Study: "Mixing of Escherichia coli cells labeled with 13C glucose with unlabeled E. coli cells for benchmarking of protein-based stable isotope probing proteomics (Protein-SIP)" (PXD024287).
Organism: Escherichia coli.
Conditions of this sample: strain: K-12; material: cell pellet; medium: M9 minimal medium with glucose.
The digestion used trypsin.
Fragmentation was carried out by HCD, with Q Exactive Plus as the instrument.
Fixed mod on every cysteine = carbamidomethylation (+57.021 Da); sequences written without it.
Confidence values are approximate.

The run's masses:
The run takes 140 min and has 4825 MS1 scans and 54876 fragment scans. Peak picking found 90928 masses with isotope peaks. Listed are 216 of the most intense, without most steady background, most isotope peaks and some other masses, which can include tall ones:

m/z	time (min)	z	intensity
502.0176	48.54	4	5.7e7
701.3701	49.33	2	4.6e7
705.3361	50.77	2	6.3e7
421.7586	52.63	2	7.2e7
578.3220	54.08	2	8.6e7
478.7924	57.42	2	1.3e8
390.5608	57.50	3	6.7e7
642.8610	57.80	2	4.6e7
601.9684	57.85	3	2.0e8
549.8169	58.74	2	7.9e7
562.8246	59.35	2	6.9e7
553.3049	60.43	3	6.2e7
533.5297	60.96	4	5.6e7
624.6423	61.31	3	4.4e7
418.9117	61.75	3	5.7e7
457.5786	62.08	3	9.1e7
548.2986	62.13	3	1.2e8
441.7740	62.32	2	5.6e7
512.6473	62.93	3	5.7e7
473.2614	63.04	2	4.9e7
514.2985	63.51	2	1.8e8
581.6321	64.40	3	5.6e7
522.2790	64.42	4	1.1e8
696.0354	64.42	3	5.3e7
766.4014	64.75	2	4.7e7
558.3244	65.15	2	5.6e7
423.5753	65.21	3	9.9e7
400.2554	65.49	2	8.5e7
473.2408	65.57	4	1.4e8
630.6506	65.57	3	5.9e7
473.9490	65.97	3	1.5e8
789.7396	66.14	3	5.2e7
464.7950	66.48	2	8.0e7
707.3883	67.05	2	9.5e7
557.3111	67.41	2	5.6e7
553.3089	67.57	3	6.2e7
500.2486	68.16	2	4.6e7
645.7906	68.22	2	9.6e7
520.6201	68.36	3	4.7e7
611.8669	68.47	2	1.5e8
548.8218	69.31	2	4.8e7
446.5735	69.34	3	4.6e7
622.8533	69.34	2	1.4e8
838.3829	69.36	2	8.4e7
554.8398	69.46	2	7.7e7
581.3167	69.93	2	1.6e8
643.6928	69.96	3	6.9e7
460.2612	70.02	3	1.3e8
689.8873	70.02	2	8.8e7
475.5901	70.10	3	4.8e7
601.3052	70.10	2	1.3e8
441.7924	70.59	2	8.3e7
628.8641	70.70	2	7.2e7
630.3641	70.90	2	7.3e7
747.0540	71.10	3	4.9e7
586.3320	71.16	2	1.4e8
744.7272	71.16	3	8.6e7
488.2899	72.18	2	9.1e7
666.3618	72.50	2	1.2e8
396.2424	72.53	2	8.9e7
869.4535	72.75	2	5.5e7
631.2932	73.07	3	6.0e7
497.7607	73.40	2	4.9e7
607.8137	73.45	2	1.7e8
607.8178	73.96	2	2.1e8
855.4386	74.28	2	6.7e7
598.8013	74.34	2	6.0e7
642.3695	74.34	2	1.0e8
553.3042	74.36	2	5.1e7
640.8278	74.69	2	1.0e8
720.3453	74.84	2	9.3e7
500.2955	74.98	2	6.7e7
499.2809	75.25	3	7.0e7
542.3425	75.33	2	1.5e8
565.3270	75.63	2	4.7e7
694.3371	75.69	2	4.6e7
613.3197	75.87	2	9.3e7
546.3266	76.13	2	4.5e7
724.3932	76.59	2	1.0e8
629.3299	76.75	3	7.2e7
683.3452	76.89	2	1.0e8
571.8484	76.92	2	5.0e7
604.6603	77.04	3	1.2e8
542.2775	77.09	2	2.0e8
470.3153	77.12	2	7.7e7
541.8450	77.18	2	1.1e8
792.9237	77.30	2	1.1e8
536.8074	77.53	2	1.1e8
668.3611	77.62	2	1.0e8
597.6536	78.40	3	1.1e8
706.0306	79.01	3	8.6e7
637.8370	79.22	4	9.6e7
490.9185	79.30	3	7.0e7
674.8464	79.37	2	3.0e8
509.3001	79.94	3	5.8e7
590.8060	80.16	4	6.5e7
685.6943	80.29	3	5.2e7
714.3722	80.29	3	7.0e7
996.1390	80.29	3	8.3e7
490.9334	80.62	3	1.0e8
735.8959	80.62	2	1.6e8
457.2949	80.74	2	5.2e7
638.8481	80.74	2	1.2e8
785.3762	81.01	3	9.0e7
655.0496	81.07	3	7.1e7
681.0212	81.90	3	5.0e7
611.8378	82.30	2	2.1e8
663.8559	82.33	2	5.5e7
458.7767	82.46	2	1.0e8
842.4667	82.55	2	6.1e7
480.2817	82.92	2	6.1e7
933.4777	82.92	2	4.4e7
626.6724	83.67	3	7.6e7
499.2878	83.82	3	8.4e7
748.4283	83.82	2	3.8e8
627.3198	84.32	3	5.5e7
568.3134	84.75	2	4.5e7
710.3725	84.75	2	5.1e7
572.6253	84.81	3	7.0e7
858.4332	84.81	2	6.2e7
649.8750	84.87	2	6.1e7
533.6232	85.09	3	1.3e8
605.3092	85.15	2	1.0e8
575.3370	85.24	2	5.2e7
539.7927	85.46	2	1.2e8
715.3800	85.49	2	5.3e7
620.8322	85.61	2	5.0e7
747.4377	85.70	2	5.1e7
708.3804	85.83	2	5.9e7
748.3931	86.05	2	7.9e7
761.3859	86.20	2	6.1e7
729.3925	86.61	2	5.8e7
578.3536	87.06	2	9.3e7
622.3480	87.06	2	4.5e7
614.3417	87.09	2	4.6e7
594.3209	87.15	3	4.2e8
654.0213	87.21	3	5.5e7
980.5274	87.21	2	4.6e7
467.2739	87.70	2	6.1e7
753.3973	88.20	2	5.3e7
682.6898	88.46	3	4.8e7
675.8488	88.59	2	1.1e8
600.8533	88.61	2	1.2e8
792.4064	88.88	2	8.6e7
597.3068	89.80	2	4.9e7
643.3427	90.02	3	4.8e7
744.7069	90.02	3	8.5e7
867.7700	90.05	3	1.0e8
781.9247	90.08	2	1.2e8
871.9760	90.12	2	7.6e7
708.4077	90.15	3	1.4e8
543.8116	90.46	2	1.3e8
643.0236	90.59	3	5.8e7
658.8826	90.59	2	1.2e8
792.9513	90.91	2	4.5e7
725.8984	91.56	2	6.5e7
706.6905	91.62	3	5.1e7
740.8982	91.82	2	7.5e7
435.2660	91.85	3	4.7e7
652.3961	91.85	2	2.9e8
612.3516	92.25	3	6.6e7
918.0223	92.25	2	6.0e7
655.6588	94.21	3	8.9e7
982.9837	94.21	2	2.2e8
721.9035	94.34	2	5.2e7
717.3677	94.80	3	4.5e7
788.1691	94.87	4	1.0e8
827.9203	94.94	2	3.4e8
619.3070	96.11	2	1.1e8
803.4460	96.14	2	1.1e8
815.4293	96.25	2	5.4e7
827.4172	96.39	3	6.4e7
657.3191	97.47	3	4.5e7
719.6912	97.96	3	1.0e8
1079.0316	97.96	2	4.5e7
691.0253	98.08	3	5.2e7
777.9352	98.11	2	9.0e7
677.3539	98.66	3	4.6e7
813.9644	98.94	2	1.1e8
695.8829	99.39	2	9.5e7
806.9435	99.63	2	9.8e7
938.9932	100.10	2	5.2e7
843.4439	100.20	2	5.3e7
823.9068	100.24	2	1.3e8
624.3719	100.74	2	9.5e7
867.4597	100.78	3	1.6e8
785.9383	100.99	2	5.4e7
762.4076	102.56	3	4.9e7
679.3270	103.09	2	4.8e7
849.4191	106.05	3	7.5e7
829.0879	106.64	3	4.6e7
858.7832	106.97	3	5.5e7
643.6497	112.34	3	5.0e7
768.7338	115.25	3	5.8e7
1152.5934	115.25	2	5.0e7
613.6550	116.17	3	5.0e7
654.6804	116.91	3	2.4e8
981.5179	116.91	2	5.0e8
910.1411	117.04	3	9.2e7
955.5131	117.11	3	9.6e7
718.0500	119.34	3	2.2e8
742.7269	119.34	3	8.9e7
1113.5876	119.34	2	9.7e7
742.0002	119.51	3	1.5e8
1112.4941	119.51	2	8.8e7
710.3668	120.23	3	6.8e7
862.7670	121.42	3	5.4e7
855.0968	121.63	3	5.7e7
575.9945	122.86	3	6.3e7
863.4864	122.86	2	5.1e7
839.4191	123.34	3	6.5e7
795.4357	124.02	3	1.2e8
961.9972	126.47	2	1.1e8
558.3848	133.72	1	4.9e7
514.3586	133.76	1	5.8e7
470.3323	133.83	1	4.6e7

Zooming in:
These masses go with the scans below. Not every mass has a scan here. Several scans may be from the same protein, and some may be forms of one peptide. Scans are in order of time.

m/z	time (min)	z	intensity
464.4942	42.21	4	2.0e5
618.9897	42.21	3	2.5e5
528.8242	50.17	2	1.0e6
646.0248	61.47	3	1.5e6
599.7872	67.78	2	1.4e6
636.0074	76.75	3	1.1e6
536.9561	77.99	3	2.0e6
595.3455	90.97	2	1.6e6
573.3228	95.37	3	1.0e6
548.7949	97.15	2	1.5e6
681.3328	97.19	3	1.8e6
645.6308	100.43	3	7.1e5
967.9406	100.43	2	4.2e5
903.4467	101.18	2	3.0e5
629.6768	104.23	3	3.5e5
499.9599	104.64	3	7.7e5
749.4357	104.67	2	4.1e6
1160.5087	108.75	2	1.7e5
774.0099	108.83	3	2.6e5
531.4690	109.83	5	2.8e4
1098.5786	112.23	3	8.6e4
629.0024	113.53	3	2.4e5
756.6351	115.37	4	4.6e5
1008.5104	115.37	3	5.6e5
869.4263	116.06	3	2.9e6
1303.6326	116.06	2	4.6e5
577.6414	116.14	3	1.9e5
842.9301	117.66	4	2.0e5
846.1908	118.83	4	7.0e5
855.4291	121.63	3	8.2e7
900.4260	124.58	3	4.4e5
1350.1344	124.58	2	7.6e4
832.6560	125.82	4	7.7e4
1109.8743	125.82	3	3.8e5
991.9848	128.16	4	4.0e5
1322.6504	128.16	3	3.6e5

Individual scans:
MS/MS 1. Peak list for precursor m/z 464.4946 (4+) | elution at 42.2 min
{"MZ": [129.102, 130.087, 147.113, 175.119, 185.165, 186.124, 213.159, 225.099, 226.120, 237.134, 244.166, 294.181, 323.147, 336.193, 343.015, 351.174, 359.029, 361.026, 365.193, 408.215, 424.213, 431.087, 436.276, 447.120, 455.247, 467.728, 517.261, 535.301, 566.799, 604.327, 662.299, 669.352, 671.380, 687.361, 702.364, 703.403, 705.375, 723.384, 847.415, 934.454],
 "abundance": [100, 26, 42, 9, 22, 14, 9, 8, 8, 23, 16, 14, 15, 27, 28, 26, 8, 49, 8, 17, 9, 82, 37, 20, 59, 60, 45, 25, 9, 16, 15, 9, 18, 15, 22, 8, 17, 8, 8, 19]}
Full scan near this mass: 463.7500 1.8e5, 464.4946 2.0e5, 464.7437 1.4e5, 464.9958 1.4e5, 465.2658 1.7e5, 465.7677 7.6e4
Assignment: NAHLVSTVVSGKEEEGAK (0.90)
From: Protein YhgF (yhgF, P46837)
Explained peaks:
y(1)-H2O 129.102
y(1)-NH3 130.087
y(1) 147.113
b(3) 323.147
y(8) 2+ 424.213
y(9) 2+ 467.728
y(10) 2+ 517.261
b(5) 535.301
y(11) 2+ 566.799
b(6)-H2O 604.327
y(6) 662.299
b(7)-H2O 705.375
b(7) 723.384
y(8) 847.415
y(9) 934.454

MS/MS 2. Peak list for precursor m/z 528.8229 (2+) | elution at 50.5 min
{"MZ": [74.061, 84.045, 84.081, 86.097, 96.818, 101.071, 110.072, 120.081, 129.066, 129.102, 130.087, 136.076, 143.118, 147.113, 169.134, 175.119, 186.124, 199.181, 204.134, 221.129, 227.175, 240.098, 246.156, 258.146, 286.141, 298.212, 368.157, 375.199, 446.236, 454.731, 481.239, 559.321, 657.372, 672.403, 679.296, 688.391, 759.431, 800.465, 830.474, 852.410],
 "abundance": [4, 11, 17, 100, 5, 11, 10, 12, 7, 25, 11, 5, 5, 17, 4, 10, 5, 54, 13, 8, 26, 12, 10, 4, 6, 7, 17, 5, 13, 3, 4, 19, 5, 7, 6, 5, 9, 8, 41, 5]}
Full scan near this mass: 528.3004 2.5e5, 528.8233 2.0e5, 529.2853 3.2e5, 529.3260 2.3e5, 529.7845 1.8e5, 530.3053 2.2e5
Assignment: ILAATQQALK (0.90)
From: Protein YhgF (yhgF, P46837)
Explained peaks:
immonium T 74.061
immonium Q-NH3 84.045
immonium K-NH3 84.081
immonium L/I 86.097
immonium Q 101.071
y(1)-H2O 129.102
y(1)-NH3 130.087
y(1) 147.113
a(2) 199.181
b(2) 227.175
b(3) 298.212
y(6) 688.391
y(7) 759.431
y(8) 830.474
Further peaks fit a co-eluting peptide: EQQLLAEAR (2+, m/z 529.29): y(1) 175.119, y(2) 246.156, y(3) 375.199, y(4) 446.236, y(5) 559.321, y(6) 672.403, y(7) 800.465

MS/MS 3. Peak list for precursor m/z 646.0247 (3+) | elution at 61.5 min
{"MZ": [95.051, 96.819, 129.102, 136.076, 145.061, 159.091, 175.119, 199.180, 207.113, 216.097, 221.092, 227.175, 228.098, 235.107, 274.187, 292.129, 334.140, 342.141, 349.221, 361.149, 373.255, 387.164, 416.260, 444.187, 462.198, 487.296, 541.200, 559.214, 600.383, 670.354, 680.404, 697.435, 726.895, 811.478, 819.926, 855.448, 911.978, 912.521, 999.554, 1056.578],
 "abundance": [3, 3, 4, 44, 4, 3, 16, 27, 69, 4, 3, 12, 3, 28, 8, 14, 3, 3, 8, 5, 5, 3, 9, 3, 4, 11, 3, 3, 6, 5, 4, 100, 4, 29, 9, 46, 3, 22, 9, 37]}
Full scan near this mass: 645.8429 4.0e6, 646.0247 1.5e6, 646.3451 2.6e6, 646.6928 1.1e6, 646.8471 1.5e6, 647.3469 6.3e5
Assignment: IIAGEIQARPEQVDAAVR (0.90)
From: Protein YhgF (yhgF, P46837)
Explained peaks:
y(1) 175.119
a(2) 199.180
b(2) 227.175
y(2) 274.187
y(4) 416.260
y(12) 2+ 670.354
y(13) 2+ 726.895
y(15) 2+ 819.926
y(16) 2+ 855.448
y(17) 2+ 911.978
Further peaks fit a co-eluting peptide: AYGSTNPINVVR (2+, m/z 645.84): b(2) 235.107, b(3) 292.129, y(3) 373.255, y(4) 487.296, y(5) 600.383, y(6) 697.435, y(7) 811.478, y(8) 912.521, y(9) 999.554, y(10) 1056.578

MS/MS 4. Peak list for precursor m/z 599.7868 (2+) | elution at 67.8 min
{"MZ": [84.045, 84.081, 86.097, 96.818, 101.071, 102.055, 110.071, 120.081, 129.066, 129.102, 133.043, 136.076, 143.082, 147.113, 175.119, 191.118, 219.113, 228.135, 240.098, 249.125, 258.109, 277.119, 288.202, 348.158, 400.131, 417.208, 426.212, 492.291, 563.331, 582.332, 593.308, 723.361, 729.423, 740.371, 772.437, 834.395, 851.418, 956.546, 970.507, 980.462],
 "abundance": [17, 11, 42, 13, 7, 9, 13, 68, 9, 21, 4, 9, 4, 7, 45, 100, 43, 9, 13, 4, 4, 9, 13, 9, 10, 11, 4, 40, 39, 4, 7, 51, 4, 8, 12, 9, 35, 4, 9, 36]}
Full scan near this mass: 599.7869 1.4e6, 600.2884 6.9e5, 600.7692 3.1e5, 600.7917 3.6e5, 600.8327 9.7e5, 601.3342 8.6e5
Assignment: AFEQCAGFLR (0.99)
From: Protein YhgF (yhgF, P46837)
Explained peaks:
immonium E-H2O 84.045
immonium L/I 86.097
immonium Q 101.071
immonium E 102.055
immonium F 120.081
internal AG 129.066
immonium C(cam) 133.043
y(1) 175.119
a(2) 191.118
b(2) 219.113
internal EQ-H2O 240.098
internal FE-CO 249.125
internal EQ 258.109
internal FE 277.119
y(2) 288.202
b(3) 348.158
y(7) 2+ 426.212
y(4) 492.291
y(5) 563.331
y(6) 723.361
y(7)-NH3 834.395
y(7) 851.418
y(8) 980.462

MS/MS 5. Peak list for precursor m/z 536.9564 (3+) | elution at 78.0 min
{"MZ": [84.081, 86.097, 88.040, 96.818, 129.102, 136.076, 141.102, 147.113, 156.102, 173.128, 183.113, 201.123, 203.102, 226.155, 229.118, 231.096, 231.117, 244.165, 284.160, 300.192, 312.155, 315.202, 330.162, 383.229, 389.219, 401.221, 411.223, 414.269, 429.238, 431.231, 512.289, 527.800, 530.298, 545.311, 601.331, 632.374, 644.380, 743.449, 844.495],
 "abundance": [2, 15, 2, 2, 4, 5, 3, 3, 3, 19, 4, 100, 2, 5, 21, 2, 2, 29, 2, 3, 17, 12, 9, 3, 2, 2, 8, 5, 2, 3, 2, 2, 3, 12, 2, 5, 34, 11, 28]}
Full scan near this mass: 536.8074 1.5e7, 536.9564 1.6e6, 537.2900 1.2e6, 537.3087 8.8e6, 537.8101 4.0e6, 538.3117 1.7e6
Assignment: TELEDLYLPYKPK (0.70)
From: Protein YhgF (yhgF, P46837), if the peptide is right
Explained peaks:
immonium K-NH3 84.081
immonium L/I 86.097
immonium D 88.040
y(1)-H2O 129.102
immonium Y 136.076
y(1) 147.113
a(2) 203.102
y(2)-H2O 226.155
b(2) 231.096
y(2) 244.165
y(5) 632.374
Further peaks fit a co-eluting peptide: DITVVMVAPK (2+, m/z 536.81): b(2) 229.118, y(3) 315.202, y(4) 414.269, b(4) 429.238, y(5) 545.311, y(6) 644.380, y(7) 743.449, y(8) 844.495

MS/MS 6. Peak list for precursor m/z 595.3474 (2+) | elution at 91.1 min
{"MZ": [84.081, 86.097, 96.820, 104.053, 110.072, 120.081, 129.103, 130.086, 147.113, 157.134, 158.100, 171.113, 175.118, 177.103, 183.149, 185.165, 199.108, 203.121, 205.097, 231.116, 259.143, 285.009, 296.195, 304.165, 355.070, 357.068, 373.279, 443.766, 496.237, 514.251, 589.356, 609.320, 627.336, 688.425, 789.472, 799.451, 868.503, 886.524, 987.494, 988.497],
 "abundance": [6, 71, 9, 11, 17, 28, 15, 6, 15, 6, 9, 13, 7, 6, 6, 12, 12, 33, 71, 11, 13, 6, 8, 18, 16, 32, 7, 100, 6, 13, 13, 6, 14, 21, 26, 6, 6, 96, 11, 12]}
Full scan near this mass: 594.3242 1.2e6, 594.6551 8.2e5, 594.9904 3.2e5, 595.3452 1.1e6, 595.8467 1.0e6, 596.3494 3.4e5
Assignment: FGVPTVTDIIK (0.99)
From: Protein YhgF (yhgF, P46837)
Explained peaks:
immonium K-NH3 84.081
immonium L/I 86.097
immonium F 120.081
y(1)-H2O 129.103
y(1)-NH3 130.086
y(1) 147.113
internal PT-CO 171.113
a(2) 177.103
internal PT 199.108
b(2) 205.097
b(3) 304.165
y(3) 373.279
y(8) 2+ 443.766
internal PTVTD 514.251
y(5) 589.356
internal PTVTDI 627.336
y(6) 688.425
y(7) 789.472
y(8) 886.524

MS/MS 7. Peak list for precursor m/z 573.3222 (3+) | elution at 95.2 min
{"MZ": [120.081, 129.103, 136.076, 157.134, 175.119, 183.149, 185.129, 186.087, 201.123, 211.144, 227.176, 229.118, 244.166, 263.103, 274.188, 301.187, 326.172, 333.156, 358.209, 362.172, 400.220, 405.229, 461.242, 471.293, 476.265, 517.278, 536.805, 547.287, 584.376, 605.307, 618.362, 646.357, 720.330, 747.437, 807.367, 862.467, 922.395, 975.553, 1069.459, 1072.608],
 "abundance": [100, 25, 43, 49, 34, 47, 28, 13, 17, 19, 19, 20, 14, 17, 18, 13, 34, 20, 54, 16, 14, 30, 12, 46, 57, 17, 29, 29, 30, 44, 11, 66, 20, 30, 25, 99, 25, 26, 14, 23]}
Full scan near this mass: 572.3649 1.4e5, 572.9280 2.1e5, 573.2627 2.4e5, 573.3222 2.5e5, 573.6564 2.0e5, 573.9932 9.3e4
Assignment: GKDVFVPIDYIIGGPK (0.99)
From: Acyl-coenzyme A dehydrogenase (fadE, Q8X7R2)
Explained peaks:
immonium F 120.081
y(1)-H2O 129.103
immonium Y 136.076
internal PI-CO 183.149
internal ID-CO 201.123
internal PI 211.144
internal II 227.176
internal ID 229.118
y(2) 244.166
y(3) 301.187
internal PID 326.172
y(4) 358.209
internal DVF 362.172
b(4) 400.220
internal DVFV 461.242
y(5) 471.293
y(10) 2+ 536.805
b(5) 547.287
y(6) 584.376
a(6) 618.362
b(6) 646.357
y(7) 747.437
y(8) 862.467
y(9) 975.553
y(10) 1072.608

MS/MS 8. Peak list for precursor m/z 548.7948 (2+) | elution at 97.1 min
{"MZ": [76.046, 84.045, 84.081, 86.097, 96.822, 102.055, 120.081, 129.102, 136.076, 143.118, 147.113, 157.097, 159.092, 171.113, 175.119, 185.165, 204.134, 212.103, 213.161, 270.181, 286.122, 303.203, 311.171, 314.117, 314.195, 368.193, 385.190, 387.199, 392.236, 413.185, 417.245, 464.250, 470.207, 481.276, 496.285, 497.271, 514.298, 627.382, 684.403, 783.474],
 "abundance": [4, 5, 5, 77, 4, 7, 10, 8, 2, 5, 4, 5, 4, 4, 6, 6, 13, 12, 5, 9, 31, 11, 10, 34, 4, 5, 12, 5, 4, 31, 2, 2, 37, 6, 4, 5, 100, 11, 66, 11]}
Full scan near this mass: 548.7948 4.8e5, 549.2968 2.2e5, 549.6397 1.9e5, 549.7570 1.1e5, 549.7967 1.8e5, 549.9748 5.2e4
Assignment: unassigned

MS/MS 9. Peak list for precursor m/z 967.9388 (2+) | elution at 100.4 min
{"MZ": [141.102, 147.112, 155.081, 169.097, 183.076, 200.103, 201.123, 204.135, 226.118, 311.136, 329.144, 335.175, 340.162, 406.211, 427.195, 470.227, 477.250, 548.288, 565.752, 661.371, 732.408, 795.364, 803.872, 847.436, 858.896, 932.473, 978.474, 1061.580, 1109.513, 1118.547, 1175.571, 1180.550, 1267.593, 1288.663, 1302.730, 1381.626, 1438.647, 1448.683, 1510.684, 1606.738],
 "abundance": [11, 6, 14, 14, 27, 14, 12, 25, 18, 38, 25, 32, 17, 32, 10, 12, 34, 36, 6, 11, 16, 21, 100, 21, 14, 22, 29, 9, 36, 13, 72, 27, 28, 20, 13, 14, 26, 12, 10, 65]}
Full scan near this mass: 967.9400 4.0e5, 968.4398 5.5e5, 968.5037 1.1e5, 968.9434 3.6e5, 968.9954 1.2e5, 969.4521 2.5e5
Assignment: EAQPAGNSAMMDALAAAMGK (0.99)
From: Protein YhgF (yhgF, P46837)
Explained peaks:
internal PA-CO 141.102
y(1) 147.112
internal PA 169.097
b(2)-H2O 183.076
internal AQ 200.103
y(2) 204.135
internal QP 226.118
b(3)-H2O 311.136
b(3) 329.144
y(3) 335.175
internal PAGN 340.162
y(4) 406.211
internal PAGNS 427.195
y(5) 477.250
y(6) 548.288
y(7) 661.371
y(8) 732.408
y(17)-NH3 2+ 795.364
y(17) 2+ 803.872
y(9) 847.436
y(18)-H2O 2+ 858.896
y(10) 978.474
y(11) 1109.513
y(12) 1180.550
y(13) 1267.593
y(14) 1381.626
y(15) 1438.647
y(17) 1606.738
Further peaks fit a co-eluting peptide: SITDACIGWEDTDALLR (2+, m/z 968.46): b(2) 201.123, y(8) 932.473, y(9) 1118.547, y(10) 1175.571, y(12) 1448.683

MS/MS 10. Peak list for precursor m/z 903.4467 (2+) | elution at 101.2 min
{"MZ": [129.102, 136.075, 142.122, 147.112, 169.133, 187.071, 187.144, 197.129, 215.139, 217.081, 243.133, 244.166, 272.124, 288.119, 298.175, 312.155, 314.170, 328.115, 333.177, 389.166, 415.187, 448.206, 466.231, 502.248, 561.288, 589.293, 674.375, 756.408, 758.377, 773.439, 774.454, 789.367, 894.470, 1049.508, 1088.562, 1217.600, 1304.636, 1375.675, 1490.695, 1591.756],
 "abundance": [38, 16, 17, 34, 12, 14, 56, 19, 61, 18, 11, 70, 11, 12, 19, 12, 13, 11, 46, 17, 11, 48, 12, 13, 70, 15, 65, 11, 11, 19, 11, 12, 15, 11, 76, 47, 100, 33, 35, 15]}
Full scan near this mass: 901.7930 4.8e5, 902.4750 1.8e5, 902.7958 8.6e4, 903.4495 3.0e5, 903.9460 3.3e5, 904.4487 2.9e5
Assignment: LTTDASEWEVLLDGEK (0.99)
From: UDP-N-acetylmuramate--L-alanyl-gamma-D-glutamyl-meso-2,6-diaminoheptandioate ligase (mpl, P37773)
Explained peaks:
y(1)-H2O 129.102
y(1) 147.112
internal DA 187.071
a(2) 187.144
b(2)-H2O 197.129
b(2) 215.139
internal TD 217.081
internal TDA 288.119
b(3)-H2O 298.175
y(3) 333.177
internal TTDA 389.166
y(4) 448.206
b(5) 502.248
y(5) 561.288
b(6) 589.293
y(6) 674.375
y(7)-NH3 756.408
y(7) 773.439
y(9) 1088.562
y(10) 1217.600
y(11) 1304.636
y(12) 1375.675
y(13) 1490.695
y(14) 1591.756

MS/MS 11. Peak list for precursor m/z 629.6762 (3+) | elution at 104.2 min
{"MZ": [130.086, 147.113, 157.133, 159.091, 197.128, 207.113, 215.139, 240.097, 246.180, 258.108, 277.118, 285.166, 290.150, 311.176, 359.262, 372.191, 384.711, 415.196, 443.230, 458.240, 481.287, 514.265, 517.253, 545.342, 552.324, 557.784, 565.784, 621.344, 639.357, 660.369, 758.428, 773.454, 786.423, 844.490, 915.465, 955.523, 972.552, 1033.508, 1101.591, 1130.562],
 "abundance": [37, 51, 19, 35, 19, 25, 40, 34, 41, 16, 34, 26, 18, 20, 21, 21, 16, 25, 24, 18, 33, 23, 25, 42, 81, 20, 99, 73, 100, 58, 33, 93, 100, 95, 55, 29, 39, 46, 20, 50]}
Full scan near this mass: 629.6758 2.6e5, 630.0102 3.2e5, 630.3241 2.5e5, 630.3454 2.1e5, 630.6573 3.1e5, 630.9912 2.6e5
Assignment: RQPVASFEQALDWLVK (0.99)
From: DNA gyrase subunit B (gyrB, P0AES7)
Explained peaks:
y(1)-NH3 130.086
y(1) 147.113
immonium W 159.091
internal PV 197.128
internal EQ-H2O 240.097
y(2) 246.180
internal EQ 258.108
internal FE 277.118
b(2) 285.166
b(6)-H2O 2+ 311.176
y(3) 359.262
b(7)-H2O 2+ 384.711
internal LDW 415.196
b(8) 2+ 458.240
b(4) 481.287
internal DWLV 514.265
y(4) 545.342
b(5) 552.324
b(10) 2+ 557.784
b(6)-H2O 621.344
b(6) 639.357
y(5) 660.369
a(7) 758.428
y(6) 773.454
b(7) 786.423
y(7) 844.490
b(8) 915.465
y(8)-NH3 955.523
y(8) 972.552
y(9) 1101.591

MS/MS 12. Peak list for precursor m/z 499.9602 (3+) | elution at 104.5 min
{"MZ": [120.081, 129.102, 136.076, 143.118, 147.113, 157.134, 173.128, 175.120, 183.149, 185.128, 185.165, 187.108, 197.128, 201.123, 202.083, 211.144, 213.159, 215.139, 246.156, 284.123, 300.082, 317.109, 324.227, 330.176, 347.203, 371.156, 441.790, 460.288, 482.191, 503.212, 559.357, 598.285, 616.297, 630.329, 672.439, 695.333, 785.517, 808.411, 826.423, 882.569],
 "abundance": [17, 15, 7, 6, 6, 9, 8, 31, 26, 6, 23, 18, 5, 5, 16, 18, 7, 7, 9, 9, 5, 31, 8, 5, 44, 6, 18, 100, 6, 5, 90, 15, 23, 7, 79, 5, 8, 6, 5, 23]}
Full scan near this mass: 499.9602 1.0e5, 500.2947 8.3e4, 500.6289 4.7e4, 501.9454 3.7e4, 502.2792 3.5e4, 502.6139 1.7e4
Assignment: SNDVSLPILVLTAR (0.99)
From: Transcriptional regulatory protein PhoP (phoP, P23836)
Explained peaks:
internal SL-CO 173.128
y(1) 175.120
internal LP-CO 183.149
internal LV-CO 185.165
internal VS 187.108
internal LT-H2O 197.128
internal SL 201.123
b(2) 202.083
internal LP 211.144
internal LV 213.159
internal LT 215.139
y(2) 246.156
b(3)-NH3 300.082
b(3) 317.109
internal LPI 324.227
y(3)-NH3 330.176
y(3) 347.203
y(8) 2+ 441.790
y(4) 460.288
b(5) 503.212
y(5) 559.357
b(6)-H2O 598.285
b(6) 616.297
y(6) 672.439
b(7)-H2O 695.333
y(7) 785.517
b(8)-H2O 808.411
b(8) 826.423
y(8) 882.569

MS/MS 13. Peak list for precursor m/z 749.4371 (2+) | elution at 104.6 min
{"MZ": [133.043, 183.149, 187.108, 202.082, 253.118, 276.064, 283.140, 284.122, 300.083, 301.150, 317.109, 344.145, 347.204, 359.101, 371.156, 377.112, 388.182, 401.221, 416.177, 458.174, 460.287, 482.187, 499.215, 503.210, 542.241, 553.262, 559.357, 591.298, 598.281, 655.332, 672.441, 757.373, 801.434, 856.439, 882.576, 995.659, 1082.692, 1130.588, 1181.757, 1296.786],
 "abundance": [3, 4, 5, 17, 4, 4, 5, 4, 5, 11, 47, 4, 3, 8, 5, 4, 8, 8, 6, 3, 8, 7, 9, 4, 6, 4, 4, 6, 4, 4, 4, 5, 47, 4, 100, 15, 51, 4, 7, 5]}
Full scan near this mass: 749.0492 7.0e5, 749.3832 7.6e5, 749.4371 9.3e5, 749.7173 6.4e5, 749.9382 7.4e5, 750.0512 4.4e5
The same neutral mass as scan 12, in a different charge state and at about the same time. Shared peaks include that scan's b(2), b(3), b(5), y(3), y(4), y(5), y(6) and y(8).
Assignment: SNDVSLPILVLTAR (0.99)
From: Transcriptional regulatory protein PhoP (phoP, P23836)
Explained peaks:
internal VS 187.108
b(2) 202.082
b(3)-NH3 300.083
b(3) 317.109
y(3) 347.204
a(4) 388.182
b(4) 416.177
y(4) 460.287
b(5) 503.210
y(5) 559.357
b(6)-H2O 598.281
y(6) 672.441
y(8) 882.576
y(9) 995.659
y(10) 1082.692
y(11) 1181.757
y(12) 1296.786
Further peaks fit a co-eluting peptide: NSVIDEVVVCDTIPLSDEIK (3+, m/z 749.05): b(3) 301.150, y(5) 591.298, b(7) 757.373, y(7) 801.434, b(8) 856.439, y(10) 1130.588

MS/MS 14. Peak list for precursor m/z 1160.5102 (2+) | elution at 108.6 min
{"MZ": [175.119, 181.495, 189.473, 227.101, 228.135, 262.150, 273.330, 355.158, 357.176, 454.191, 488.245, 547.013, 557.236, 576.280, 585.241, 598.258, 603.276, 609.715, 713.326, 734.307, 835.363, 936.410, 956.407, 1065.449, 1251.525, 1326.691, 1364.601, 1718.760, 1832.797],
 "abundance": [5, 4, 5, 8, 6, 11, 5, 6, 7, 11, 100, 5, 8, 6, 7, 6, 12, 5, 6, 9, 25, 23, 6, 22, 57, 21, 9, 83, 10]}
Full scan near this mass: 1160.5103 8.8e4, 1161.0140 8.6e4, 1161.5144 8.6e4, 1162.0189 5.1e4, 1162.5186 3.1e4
Assignment: GLGEMNPEQLWETTMDPESR (0.99)
From: DNA gyrase subunit B (gyrB, P0AES7)
Explained peaks:
y(1) 175.119
internal PE 227.101
b(3) 228.135
y(2) 262.150
internal PEQ 355.158
b(4) 357.176
y(4) 488.245
b(6)-NH3 585.241
y(5) 603.276
y(6) 734.307
y(7) 835.363
y(8) 936.410
b(9) 956.407
y(9) 1065.449
y(10) 1251.525
y(11) 1364.601
y(14) 1718.760
b(16) 1832.797

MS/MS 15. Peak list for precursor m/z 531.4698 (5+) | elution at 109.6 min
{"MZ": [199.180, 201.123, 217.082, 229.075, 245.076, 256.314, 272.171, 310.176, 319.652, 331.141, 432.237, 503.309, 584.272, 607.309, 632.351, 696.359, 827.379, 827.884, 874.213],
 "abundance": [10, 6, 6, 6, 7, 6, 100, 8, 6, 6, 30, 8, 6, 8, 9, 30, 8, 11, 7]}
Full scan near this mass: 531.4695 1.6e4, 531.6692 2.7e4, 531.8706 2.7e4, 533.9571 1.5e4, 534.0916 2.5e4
Assignment: unidentified

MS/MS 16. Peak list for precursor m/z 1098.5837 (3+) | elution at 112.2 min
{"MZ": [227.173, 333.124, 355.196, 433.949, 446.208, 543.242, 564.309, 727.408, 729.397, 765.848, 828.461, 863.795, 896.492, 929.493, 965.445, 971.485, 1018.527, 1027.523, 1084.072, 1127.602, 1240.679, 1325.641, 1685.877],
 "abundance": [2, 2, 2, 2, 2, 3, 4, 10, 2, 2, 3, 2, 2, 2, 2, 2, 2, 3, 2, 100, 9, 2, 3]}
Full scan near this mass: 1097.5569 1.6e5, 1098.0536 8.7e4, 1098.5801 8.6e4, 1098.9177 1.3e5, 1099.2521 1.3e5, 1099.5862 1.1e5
Assignment: LSDPEKLLGGAEDLGITCALIPTTTPGVEIGR (0.90)
From: Acyl-coenzyme A dehydrogenase (fadE, Q8X7R2)
Explained peaks:
internal LL 227.173
internal TCA 333.124
y(7)-H2O 2+ 355.196
internal ITCA 446.208
y(11) 2+ 564.309
y(7) 727.408
y(8) 828.461
b(8) 896.492
y(9) 929.493
b(20)-H2O 2+ 1018.527
b(20) 2+ 1027.523
b(21) 2+ 1084.072
y(11) 1127.602
y(12) 1240.679
b(13) 1325.641
y(16) 1685.877

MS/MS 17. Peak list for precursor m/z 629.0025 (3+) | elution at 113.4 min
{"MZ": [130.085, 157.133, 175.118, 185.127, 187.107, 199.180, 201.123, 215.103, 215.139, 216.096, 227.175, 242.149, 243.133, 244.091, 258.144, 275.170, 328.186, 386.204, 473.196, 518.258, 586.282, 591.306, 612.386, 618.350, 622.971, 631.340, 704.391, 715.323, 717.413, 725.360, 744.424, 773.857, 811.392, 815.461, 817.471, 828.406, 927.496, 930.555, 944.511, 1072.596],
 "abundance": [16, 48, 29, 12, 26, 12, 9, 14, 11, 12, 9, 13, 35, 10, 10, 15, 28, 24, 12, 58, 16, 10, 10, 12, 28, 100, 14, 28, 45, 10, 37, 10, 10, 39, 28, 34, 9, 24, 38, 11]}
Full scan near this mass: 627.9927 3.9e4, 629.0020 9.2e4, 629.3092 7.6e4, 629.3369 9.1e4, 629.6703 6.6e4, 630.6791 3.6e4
Assignment: TNEQIELLEALLDQQK (0.99)
From: Uncharacterized protein YebO (yebO, Q8XCN8)
Explained peaks:
y(1)-NH3 130.085
internal AL-CO 157.133
internal AL 185.127
internal LL-CO 199.180
internal IE-CO 215.139
b(2) 216.096
internal LL 227.175
internal QI 242.149
internal IE 243.133
internal NE 244.091
y(2)-NH3 258.144
y(2) 275.170
y(3)-NH3 386.204
b(4) 473.196
y(4) 518.258
b(5) 586.282
y(5) 631.340
b(6) 715.323
y(6) 744.424
b(7)-NH3 811.392
y(7) 815.461
b(7) 828.406
y(8) 944.511

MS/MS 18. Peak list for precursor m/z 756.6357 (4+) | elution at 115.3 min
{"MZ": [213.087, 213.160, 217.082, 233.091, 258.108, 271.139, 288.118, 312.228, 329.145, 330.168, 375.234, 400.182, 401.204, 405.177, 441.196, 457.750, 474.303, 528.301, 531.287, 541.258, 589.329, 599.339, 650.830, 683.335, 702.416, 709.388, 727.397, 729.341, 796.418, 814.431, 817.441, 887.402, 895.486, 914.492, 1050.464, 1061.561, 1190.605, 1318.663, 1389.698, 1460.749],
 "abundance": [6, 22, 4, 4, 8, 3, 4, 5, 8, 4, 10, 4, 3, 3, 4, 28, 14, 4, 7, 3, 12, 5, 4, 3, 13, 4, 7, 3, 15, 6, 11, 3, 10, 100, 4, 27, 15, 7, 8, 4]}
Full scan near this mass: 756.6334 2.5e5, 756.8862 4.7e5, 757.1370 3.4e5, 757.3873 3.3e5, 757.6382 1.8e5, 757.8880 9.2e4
Assignment: VIVSEAGASVYSASELAAQEFPDLDVSLR (0.99)
From: Protein YhgF (yhgF, P46837)
Explained peaks:
internal PD 213.087
b(2) 213.160
internal SE 217.082
internal QE 258.108
internal AAQ 271.139
internal SEA 288.118
b(3) 312.228
internal AQE 329.145
internal SEL 330.168
y(3) 375.234
internal AAQE 400.182
internal ASEL 401.204
internal QEF 405.177
internal PDLD 441.196
y(8) 2+ 457.750
y(4) 474.303
b(5) 528.301
y(9) 2+ 531.287
y(5) 589.329
b(6) 599.339
y(11)-H2O 2+ 650.830
y(6) 702.416
b(8)-H2O 709.388
b(8) 727.397
b(9)-H2O 796.418
b(9) 814.431
y(7) 817.441
b(10)-H2O 895.486
y(8) 914.492
y(9) 1061.561
y(10) 1190.605
y(11) 1318.663
y(12) 1389.698
y(13) 1460.749

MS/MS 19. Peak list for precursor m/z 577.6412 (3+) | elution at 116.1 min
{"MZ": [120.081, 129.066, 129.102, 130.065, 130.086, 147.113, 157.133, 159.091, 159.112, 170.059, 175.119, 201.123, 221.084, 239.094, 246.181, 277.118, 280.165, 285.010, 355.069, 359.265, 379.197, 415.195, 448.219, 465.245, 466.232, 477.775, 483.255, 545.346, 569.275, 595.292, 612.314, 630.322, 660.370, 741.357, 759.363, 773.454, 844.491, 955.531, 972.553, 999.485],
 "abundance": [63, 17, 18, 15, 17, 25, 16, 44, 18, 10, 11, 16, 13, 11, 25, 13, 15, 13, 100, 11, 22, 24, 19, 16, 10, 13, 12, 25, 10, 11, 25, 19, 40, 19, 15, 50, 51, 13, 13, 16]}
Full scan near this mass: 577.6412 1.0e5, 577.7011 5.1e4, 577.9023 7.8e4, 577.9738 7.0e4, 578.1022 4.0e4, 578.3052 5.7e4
Compared with scan 11, this peptide measures about 156.11 Da lighter. Recurring here: that scan's y(1), y(2), y(3), y(4), y(5), y(6), y(7) and y(8). Shifted by that mass: that scan's b(6) to 483.255 (b(5) here), b(7) to 630.322 (b(6) here), b(8) to 759.363 (b(7) here).
Assignment: QPVASFEQALDWLVK (0.99)
From: DNA gyrase subunit B (gyrB, P0AES7)
Explained peaks:
immonium F 120.081
y(1)-H2O 129.102
y(1)-NH3 130.086
y(1) 147.113
immonium W 159.091
y(2) 246.181
internal FE 277.118
y(3) 359.265
b(4)-NH3 379.197
internal LDW 415.195
b(5)-H2O 465.245
b(5)-NH3 466.232
y(8)-H2O 2+ 477.775
b(5) 483.255
y(4) 545.346
b(6)-H2O 612.314
b(6) 630.322
y(5) 660.370
b(7)-H2O 741.357
b(7) 759.363
y(6) 773.454
y(7) 844.491
y(8)-NH3 955.531
y(8) 972.553

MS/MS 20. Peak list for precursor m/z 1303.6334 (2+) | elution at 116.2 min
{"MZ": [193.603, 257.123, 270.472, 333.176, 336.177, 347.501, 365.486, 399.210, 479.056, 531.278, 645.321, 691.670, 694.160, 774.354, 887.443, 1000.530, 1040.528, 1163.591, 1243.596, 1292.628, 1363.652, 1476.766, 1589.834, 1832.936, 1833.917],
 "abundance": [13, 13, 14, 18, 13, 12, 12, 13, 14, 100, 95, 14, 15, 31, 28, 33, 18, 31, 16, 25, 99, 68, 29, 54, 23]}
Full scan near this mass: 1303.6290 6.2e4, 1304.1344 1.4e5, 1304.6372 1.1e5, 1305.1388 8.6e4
Assignment: SAVEQQMNELLAEYLLENPTDAK (0.99)
From: DNA gyrase subunit B (gyrB, P0AES7)
Explained peaks:
internal QQ 257.123
y(3) 333.176
y(5) 531.278
y(6) 645.321
b(7) 774.354
y(8) 887.443
y(9) 1000.530
y(10) 1163.591
b(11) 1243.596
y(11) 1292.628
y(12) 1363.652
y(13) 1476.766
y(14) 1589.834
b(16) 1832.936

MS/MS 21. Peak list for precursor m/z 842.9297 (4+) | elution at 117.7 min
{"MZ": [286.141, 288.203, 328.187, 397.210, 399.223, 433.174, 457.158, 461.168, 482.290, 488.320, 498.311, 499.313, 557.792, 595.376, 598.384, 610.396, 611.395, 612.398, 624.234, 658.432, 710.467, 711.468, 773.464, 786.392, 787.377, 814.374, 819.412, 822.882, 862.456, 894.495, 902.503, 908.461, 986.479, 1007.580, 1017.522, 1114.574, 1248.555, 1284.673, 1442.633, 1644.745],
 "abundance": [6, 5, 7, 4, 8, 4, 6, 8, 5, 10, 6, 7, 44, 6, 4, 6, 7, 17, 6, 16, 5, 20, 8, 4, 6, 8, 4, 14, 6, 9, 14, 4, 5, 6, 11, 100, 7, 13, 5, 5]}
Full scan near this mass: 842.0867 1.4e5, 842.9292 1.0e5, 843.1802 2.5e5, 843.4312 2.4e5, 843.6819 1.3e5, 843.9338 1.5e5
Assignment: EADYYLNEHIPDIAIVDLGLPDEDGLSLIR (0.90)
From: Transcriptional regulatory protein PhoP (phoP, P23836)
Explained peaks:
internal DLG 286.141
y(2) 288.203
internal IVD 328.187
internal PDIA 397.210
internal AIVD 399.223
internal PDED 457.158
b(4)-H2O 461.168
y(4) 488.320
y(10) 2+ 557.792
b(5)-H2O 624.234
y(6) 658.432
y(7) 773.464
b(13) 2+ 787.377
b(14)-NH3 2+ 814.374
b(14) 2+ 822.882
y(8) 902.503
b(17) 2+ 986.479
y(9) 1017.522
y(10) 1114.574
b(10) 1248.555
y(12) 1284.673
b(12)-H2O 1442.633
b(14) 1644.745

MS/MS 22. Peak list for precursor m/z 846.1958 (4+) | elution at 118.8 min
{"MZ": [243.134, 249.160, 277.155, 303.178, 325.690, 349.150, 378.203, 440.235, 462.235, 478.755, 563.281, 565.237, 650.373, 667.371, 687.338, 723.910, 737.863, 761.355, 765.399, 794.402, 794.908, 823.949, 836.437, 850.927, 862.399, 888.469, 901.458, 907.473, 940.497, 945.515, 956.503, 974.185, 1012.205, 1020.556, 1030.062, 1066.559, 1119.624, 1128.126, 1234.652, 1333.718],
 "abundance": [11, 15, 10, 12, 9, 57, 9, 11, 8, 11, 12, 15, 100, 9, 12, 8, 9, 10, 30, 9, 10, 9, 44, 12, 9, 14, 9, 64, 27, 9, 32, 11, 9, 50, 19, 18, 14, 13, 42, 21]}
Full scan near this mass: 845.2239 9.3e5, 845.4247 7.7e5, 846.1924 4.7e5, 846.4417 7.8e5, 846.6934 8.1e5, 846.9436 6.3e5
Assignment: GQYLTPSEHNPVGLLEEALVDVIAADPIHQR (0.90)
From: Acyl-coenzyme A dehydrogenase (fadE, Q8X7R2)
Explained peaks:
internal LE 243.134
internal YL-CO 249.160
internal YL 277.155
y(2) 303.178
y(5) 2+ 325.690
b(3) 349.150
internal YLT 378.203
y(3) 440.235
b(4) 462.235
b(5) 563.281
internal PSEHN 565.237
y(5) 650.373
y(12) 2+ 667.371
y(13) 2+ 723.910
y(6) 765.399
b(15)-H2O 2+ 794.908
y(15) 2+ 823.949
y(7) 836.437
y(16) 2+ 888.469
y(8) 907.473
y(26) 3+ 940.497
y(27) 3+ 974.185
y(9) 1020.556
y(19) 2+ 1030.062
y(10) 1119.624
y(21) 2+ 1128.126
y(11) 1234.652
y(12) 1333.718

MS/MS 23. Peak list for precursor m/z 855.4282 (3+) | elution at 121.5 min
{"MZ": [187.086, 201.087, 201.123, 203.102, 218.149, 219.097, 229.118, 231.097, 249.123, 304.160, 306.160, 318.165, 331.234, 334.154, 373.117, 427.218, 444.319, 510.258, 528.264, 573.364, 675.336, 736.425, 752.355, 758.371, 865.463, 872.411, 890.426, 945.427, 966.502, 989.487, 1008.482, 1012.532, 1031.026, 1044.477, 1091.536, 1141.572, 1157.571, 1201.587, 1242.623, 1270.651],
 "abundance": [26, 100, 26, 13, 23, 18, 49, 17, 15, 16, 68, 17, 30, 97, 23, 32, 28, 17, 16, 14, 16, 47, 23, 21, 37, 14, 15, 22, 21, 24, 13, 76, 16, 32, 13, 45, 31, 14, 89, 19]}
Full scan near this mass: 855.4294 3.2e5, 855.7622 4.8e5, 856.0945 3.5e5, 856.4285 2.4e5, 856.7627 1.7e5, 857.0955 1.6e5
Assignment: FWPSLETFTNVTEFEYEILAK (0.99)
From: DNA gyrase subunit B (gyrB, P0AES7)
Explained peaks:
y(2)-NH3 201.123
internal ET-CO 203.102
y(2) 218.149
internal ET 231.097
internal TF 249.123
a(2) 306.160
y(3) 331.234
b(2) 334.154
internal PSLE 427.218
y(4) 444.319
internal PSLET 528.264
y(5) 573.364
internal PSLETF 675.336
y(6) 736.425
y(7) 865.463
b(8) 1008.482
y(8) 1012.532
y(9) 1141.572
y(10) 1242.623

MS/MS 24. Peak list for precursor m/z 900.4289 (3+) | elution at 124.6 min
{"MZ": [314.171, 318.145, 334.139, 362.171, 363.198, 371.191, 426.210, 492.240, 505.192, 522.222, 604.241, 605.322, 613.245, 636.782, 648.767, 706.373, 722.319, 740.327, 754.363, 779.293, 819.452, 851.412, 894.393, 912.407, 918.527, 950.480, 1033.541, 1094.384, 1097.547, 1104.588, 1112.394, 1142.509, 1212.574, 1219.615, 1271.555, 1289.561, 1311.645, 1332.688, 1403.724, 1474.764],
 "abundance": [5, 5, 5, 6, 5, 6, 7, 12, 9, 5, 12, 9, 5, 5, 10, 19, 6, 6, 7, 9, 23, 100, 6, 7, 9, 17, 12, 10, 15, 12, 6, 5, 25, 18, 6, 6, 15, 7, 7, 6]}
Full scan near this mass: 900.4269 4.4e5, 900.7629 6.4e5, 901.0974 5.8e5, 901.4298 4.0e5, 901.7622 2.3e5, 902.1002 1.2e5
Assignment: TSFADFATAFTEVVDFVPYEDSLK (0.90)
From: DNA polymerase III subunit chi (holC, P28905)
Explained peaks:
internal VVD 314.171
b(3)-H2O 318.145
internal FAD 334.139
internal VDF 362.171
y(7) 2+ 426.210
internal PYED 505.192
b(5) 522.222
b(7)-H2O 722.319
b(7) 740.327
y(6) 754.363
y(7) 851.412
b(9)-H2O 894.393
b(9) 912.407
y(8) 950.480
y(9) 1097.547
b(11)-H2O 1142.509
y(10) 1212.574
b(12)-H2O 1271.555
b(12) 1289.561
y(11) 1311.645

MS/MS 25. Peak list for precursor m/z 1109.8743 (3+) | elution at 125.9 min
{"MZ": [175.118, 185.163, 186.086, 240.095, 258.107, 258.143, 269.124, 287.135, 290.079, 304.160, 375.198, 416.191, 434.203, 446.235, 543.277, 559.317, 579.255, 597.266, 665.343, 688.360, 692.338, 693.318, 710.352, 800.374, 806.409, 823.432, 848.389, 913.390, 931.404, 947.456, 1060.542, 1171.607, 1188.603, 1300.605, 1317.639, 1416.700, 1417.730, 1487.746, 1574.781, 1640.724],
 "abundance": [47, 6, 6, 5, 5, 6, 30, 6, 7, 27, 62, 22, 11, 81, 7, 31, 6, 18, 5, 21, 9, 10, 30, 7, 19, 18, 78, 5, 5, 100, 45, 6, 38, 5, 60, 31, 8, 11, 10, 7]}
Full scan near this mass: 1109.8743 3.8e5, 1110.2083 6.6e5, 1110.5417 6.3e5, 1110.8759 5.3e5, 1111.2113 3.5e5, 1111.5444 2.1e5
Assignment: NATFYLLDNDTTVDGLSAVEQLVCEIAAER (0.99)
From: DNA polymerase III subunit chi (holC, P28905)
Explained peaks:
y(1) 175.118
b(2) 186.086
internal EQ-H2O 240.095
internal EQ 258.107
internal GLS 258.143
b(3)-H2O 269.124
b(3) 287.135
internal CE 290.079
y(2) 304.160
y(3) 375.198
b(4)-H2O 416.191
b(4) 434.203
y(4) 446.235
y(5) 559.317
b(5)-H2O 579.255
b(5) 597.266
y(6) 688.360
b(6)-H2O 692.338
b(6)-NH3 693.318
b(6) 710.352
b(7)-NH3 806.409
b(7) 823.432
y(7) 848.389
y(8) 947.456
y(9) 1060.542
y(10) 1188.603
y(11)-NH3 1300.605
y(11) 1317.639
y(12) 1416.700
y(13) 1487.746
y(14) 1574.781
b(15) 1640.724

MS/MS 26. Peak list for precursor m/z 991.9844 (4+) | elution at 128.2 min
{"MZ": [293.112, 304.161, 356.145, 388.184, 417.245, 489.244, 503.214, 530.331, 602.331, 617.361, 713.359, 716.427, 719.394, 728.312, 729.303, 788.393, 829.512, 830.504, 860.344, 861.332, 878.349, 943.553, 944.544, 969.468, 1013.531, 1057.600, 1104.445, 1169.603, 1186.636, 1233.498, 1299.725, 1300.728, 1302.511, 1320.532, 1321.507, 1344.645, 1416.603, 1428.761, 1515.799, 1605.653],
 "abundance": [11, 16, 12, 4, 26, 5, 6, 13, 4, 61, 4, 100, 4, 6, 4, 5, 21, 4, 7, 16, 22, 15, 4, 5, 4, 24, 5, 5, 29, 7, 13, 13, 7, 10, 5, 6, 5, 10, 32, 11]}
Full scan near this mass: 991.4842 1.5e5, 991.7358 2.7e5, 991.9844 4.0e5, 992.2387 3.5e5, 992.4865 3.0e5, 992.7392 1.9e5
Assignment: EYLDENNPEESIGDLQFNLNISEIENNIVSLLER at M+2 (0.90)
From: Putative transposon gamma-delta 80.3 kDa protein (tnpX, Q00042)
Explained peaks:
b(2) 293.112
y(2) 304.161
internal PEE 356.145
b(3)-H2O 388.184
y(3) 417.245
internal FNLN 489.244
b(4)-H2O 503.214
y(4) 530.331
y(5) 617.361
y(6) 716.427
y(7) 829.512
b(7)-H2O 860.344
b(7)-NH3 861.332
b(7) 878.349
y(8) 943.553
y(9) 1057.600
b(9) 1104.445
y(10)-NH3 1169.603
y(10) 1186.636
b(10) 1233.498
y(11) 1299.725
y(11) isotope 1300.728
b(11)-H2O 1302.511
b(11) 1320.532
y(12) 1428.761
y(13) 1515.799
b(14) 1605.653

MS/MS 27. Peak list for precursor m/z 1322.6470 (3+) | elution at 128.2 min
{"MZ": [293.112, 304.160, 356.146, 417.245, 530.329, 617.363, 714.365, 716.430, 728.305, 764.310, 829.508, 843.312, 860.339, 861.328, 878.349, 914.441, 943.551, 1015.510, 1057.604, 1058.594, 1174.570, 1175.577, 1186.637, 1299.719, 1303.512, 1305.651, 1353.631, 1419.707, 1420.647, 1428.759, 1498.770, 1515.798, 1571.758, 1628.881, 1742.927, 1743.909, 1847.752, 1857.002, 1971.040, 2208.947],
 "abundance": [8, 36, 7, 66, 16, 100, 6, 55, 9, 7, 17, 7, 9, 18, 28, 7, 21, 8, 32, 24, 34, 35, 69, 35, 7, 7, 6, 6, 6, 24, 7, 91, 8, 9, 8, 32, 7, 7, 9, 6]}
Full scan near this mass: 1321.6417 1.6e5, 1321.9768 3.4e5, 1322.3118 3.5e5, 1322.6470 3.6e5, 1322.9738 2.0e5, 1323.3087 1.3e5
Assignment: EYLDENNPEESIGDLQFNLNISEIENNIVSLLER at M+3 (0.70); EYLDENNPEESIGDLQFNLN(+0.98)ISEIENNIVSLLER at M+2 (0.25)
The extra dalton could be deamidation or an isotope peak.
From: Putative transposon gamma-delta 80.3 kDa protein (tnpX, Q00042)
Explained peaks for the first candidate:
b(2) 293.112
y(2) 304.160
internal PEE 356.146
y(3) 417.245
y(4) 530.329
y(5) 617.363
y(6) 716.430
b(6) 764.310
y(7) 829.508
b(7)-H2O 860.339
b(7)-NH3 861.328
b(7) 878.349
y(8) 943.551
y(9) 1057.604
y(10) 1186.637
y(11) 1299.719
b(11)-NH3 1303.512
y(12) 1428.759
y(13)-NH3 1498.770
y(13) 1515.798
y(14) 1628.881
y(15) 1742.927

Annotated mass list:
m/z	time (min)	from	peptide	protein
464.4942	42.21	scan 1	NAHLVSTVVSGKEEEGAK	yhgF
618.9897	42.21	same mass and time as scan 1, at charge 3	NAHLVSTVVSGKEEEGAK	yhgF
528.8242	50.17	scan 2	ILAATQQALK	yhgF
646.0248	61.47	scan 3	IIAGEIQARPEQVDAAVR	yhgF
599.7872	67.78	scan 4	AFEQCAGFLR	yhgF
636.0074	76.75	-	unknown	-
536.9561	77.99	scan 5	TELEDLYLPYKPK (uncertain)	yhgF, if the peptide is right
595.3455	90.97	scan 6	FGVPTVTDIIK	yhgF
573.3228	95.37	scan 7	GKDVFVPIDYIIGGPK	fadE
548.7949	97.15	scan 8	unknown	-
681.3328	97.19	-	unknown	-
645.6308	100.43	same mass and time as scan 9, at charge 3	EAQPAGNSAMMDALAAAMGK	yhgF
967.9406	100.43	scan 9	EAQPAGNSAMMDALAAAMGK	yhgF
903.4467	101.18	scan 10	LTTDASEWEVLLDGEK	mpl
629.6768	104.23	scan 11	RQPVASFEQALDWLVK	gyrB
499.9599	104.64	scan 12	SNDVSLPILVLTAR	phoP
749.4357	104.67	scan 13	SNDVSLPILVLTAR	phoP
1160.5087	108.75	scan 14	GLGEMNPEQLWETTMDPESR	gyrB
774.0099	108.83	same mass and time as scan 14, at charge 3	GLGEMNPEQLWETTMDPESR	gyrB
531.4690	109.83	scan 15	unknown	-
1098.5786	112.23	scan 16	LSDPEKLLGGAEDLGITCALIPTTTPGVEIGR	fadE
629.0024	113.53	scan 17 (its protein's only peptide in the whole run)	TNEQIELLEALLDQQK	yebO (rests on one peptide)
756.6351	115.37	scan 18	VIVSEAGASVYSASELAAQEFPDLDVSLR	yhgF
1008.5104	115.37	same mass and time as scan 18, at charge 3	VIVSEAGASVYSASELAAQEFPDLDVSLR	yhgF
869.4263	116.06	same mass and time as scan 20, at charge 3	SAVEQQMNELLAEYLLENPTDAK	gyrB
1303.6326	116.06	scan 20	SAVEQQMNELLAEYLLENPTDAK	gyrB
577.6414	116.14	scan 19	QPVASFEQALDWLVK	gyrB
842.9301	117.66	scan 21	EADYYLNEHIPDIAIVDLGLPDEDGLSLIR	phoP
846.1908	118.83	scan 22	GQYLTPSEHNPVGLLEEALVDVIAADPIHQR	fadE
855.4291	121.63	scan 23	FWPSLETFTNVTEFEYEILAK	gyrB
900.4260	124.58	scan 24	TSFADFATAFTEVVDFVPYEDSLK	holC
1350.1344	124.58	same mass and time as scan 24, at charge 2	TSFADFATAFTEVVDFVPYEDSLK	holC
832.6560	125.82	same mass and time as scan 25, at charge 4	NATFYLLDNDTTVDGLSAVEQLVCEIAAER	holC
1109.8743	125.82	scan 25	NATFYLLDNDTTVDGLSAVEQLVCEIAAER	holC
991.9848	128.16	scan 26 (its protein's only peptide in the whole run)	EYLDENNPEESIGDLQFNLNISEIENNIVSLLER at M+2	tnpX (rests on one peptide)
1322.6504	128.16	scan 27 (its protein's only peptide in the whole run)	EYLDENNPEESIGDLQFNLNISEIENNIVSLLER at M+3 (uncertain)	tnpX (rests on one peptide)

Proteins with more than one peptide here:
- Scans 1, 2, 3, 4, 6, 9 and 18: 7 peptides of Protein YhgF (yhgF, P46837). These scans cover residues 9-26, 187-204, 413-441, 546-555, 579-588, 610-620 and 752-771 of its 773 residues. Scan 5 may belong here too.
- Scans 7, 16 and 22: 3 peptides of Acyl-coenzyme A dehydrogenase (fadE, Q8X7R2). These scans cover residues 295-326, 342-357 and 711-741 of its 814 residues.
- Scans 11, 14, 19, 20 and 23: 5 peptides of DNA gyrase subunit B (gyrB, P0AES7). These scans cover residues 169-189, 347-369, 713-728 and 741-760 of its 804 residues.
- Scans 12, 13 and 21: 2 peptides of Transcriptional regulatory protein PhoP (phoP, P23836). These scans cover residues 35-64 and 68-81 of its 223 residues.
- Scans 24 and 25: 2 peptides of DNA polymerase III subunit chi (holC, P28905). These scans cover residues 3-32 and 101-124 of its 147 residues.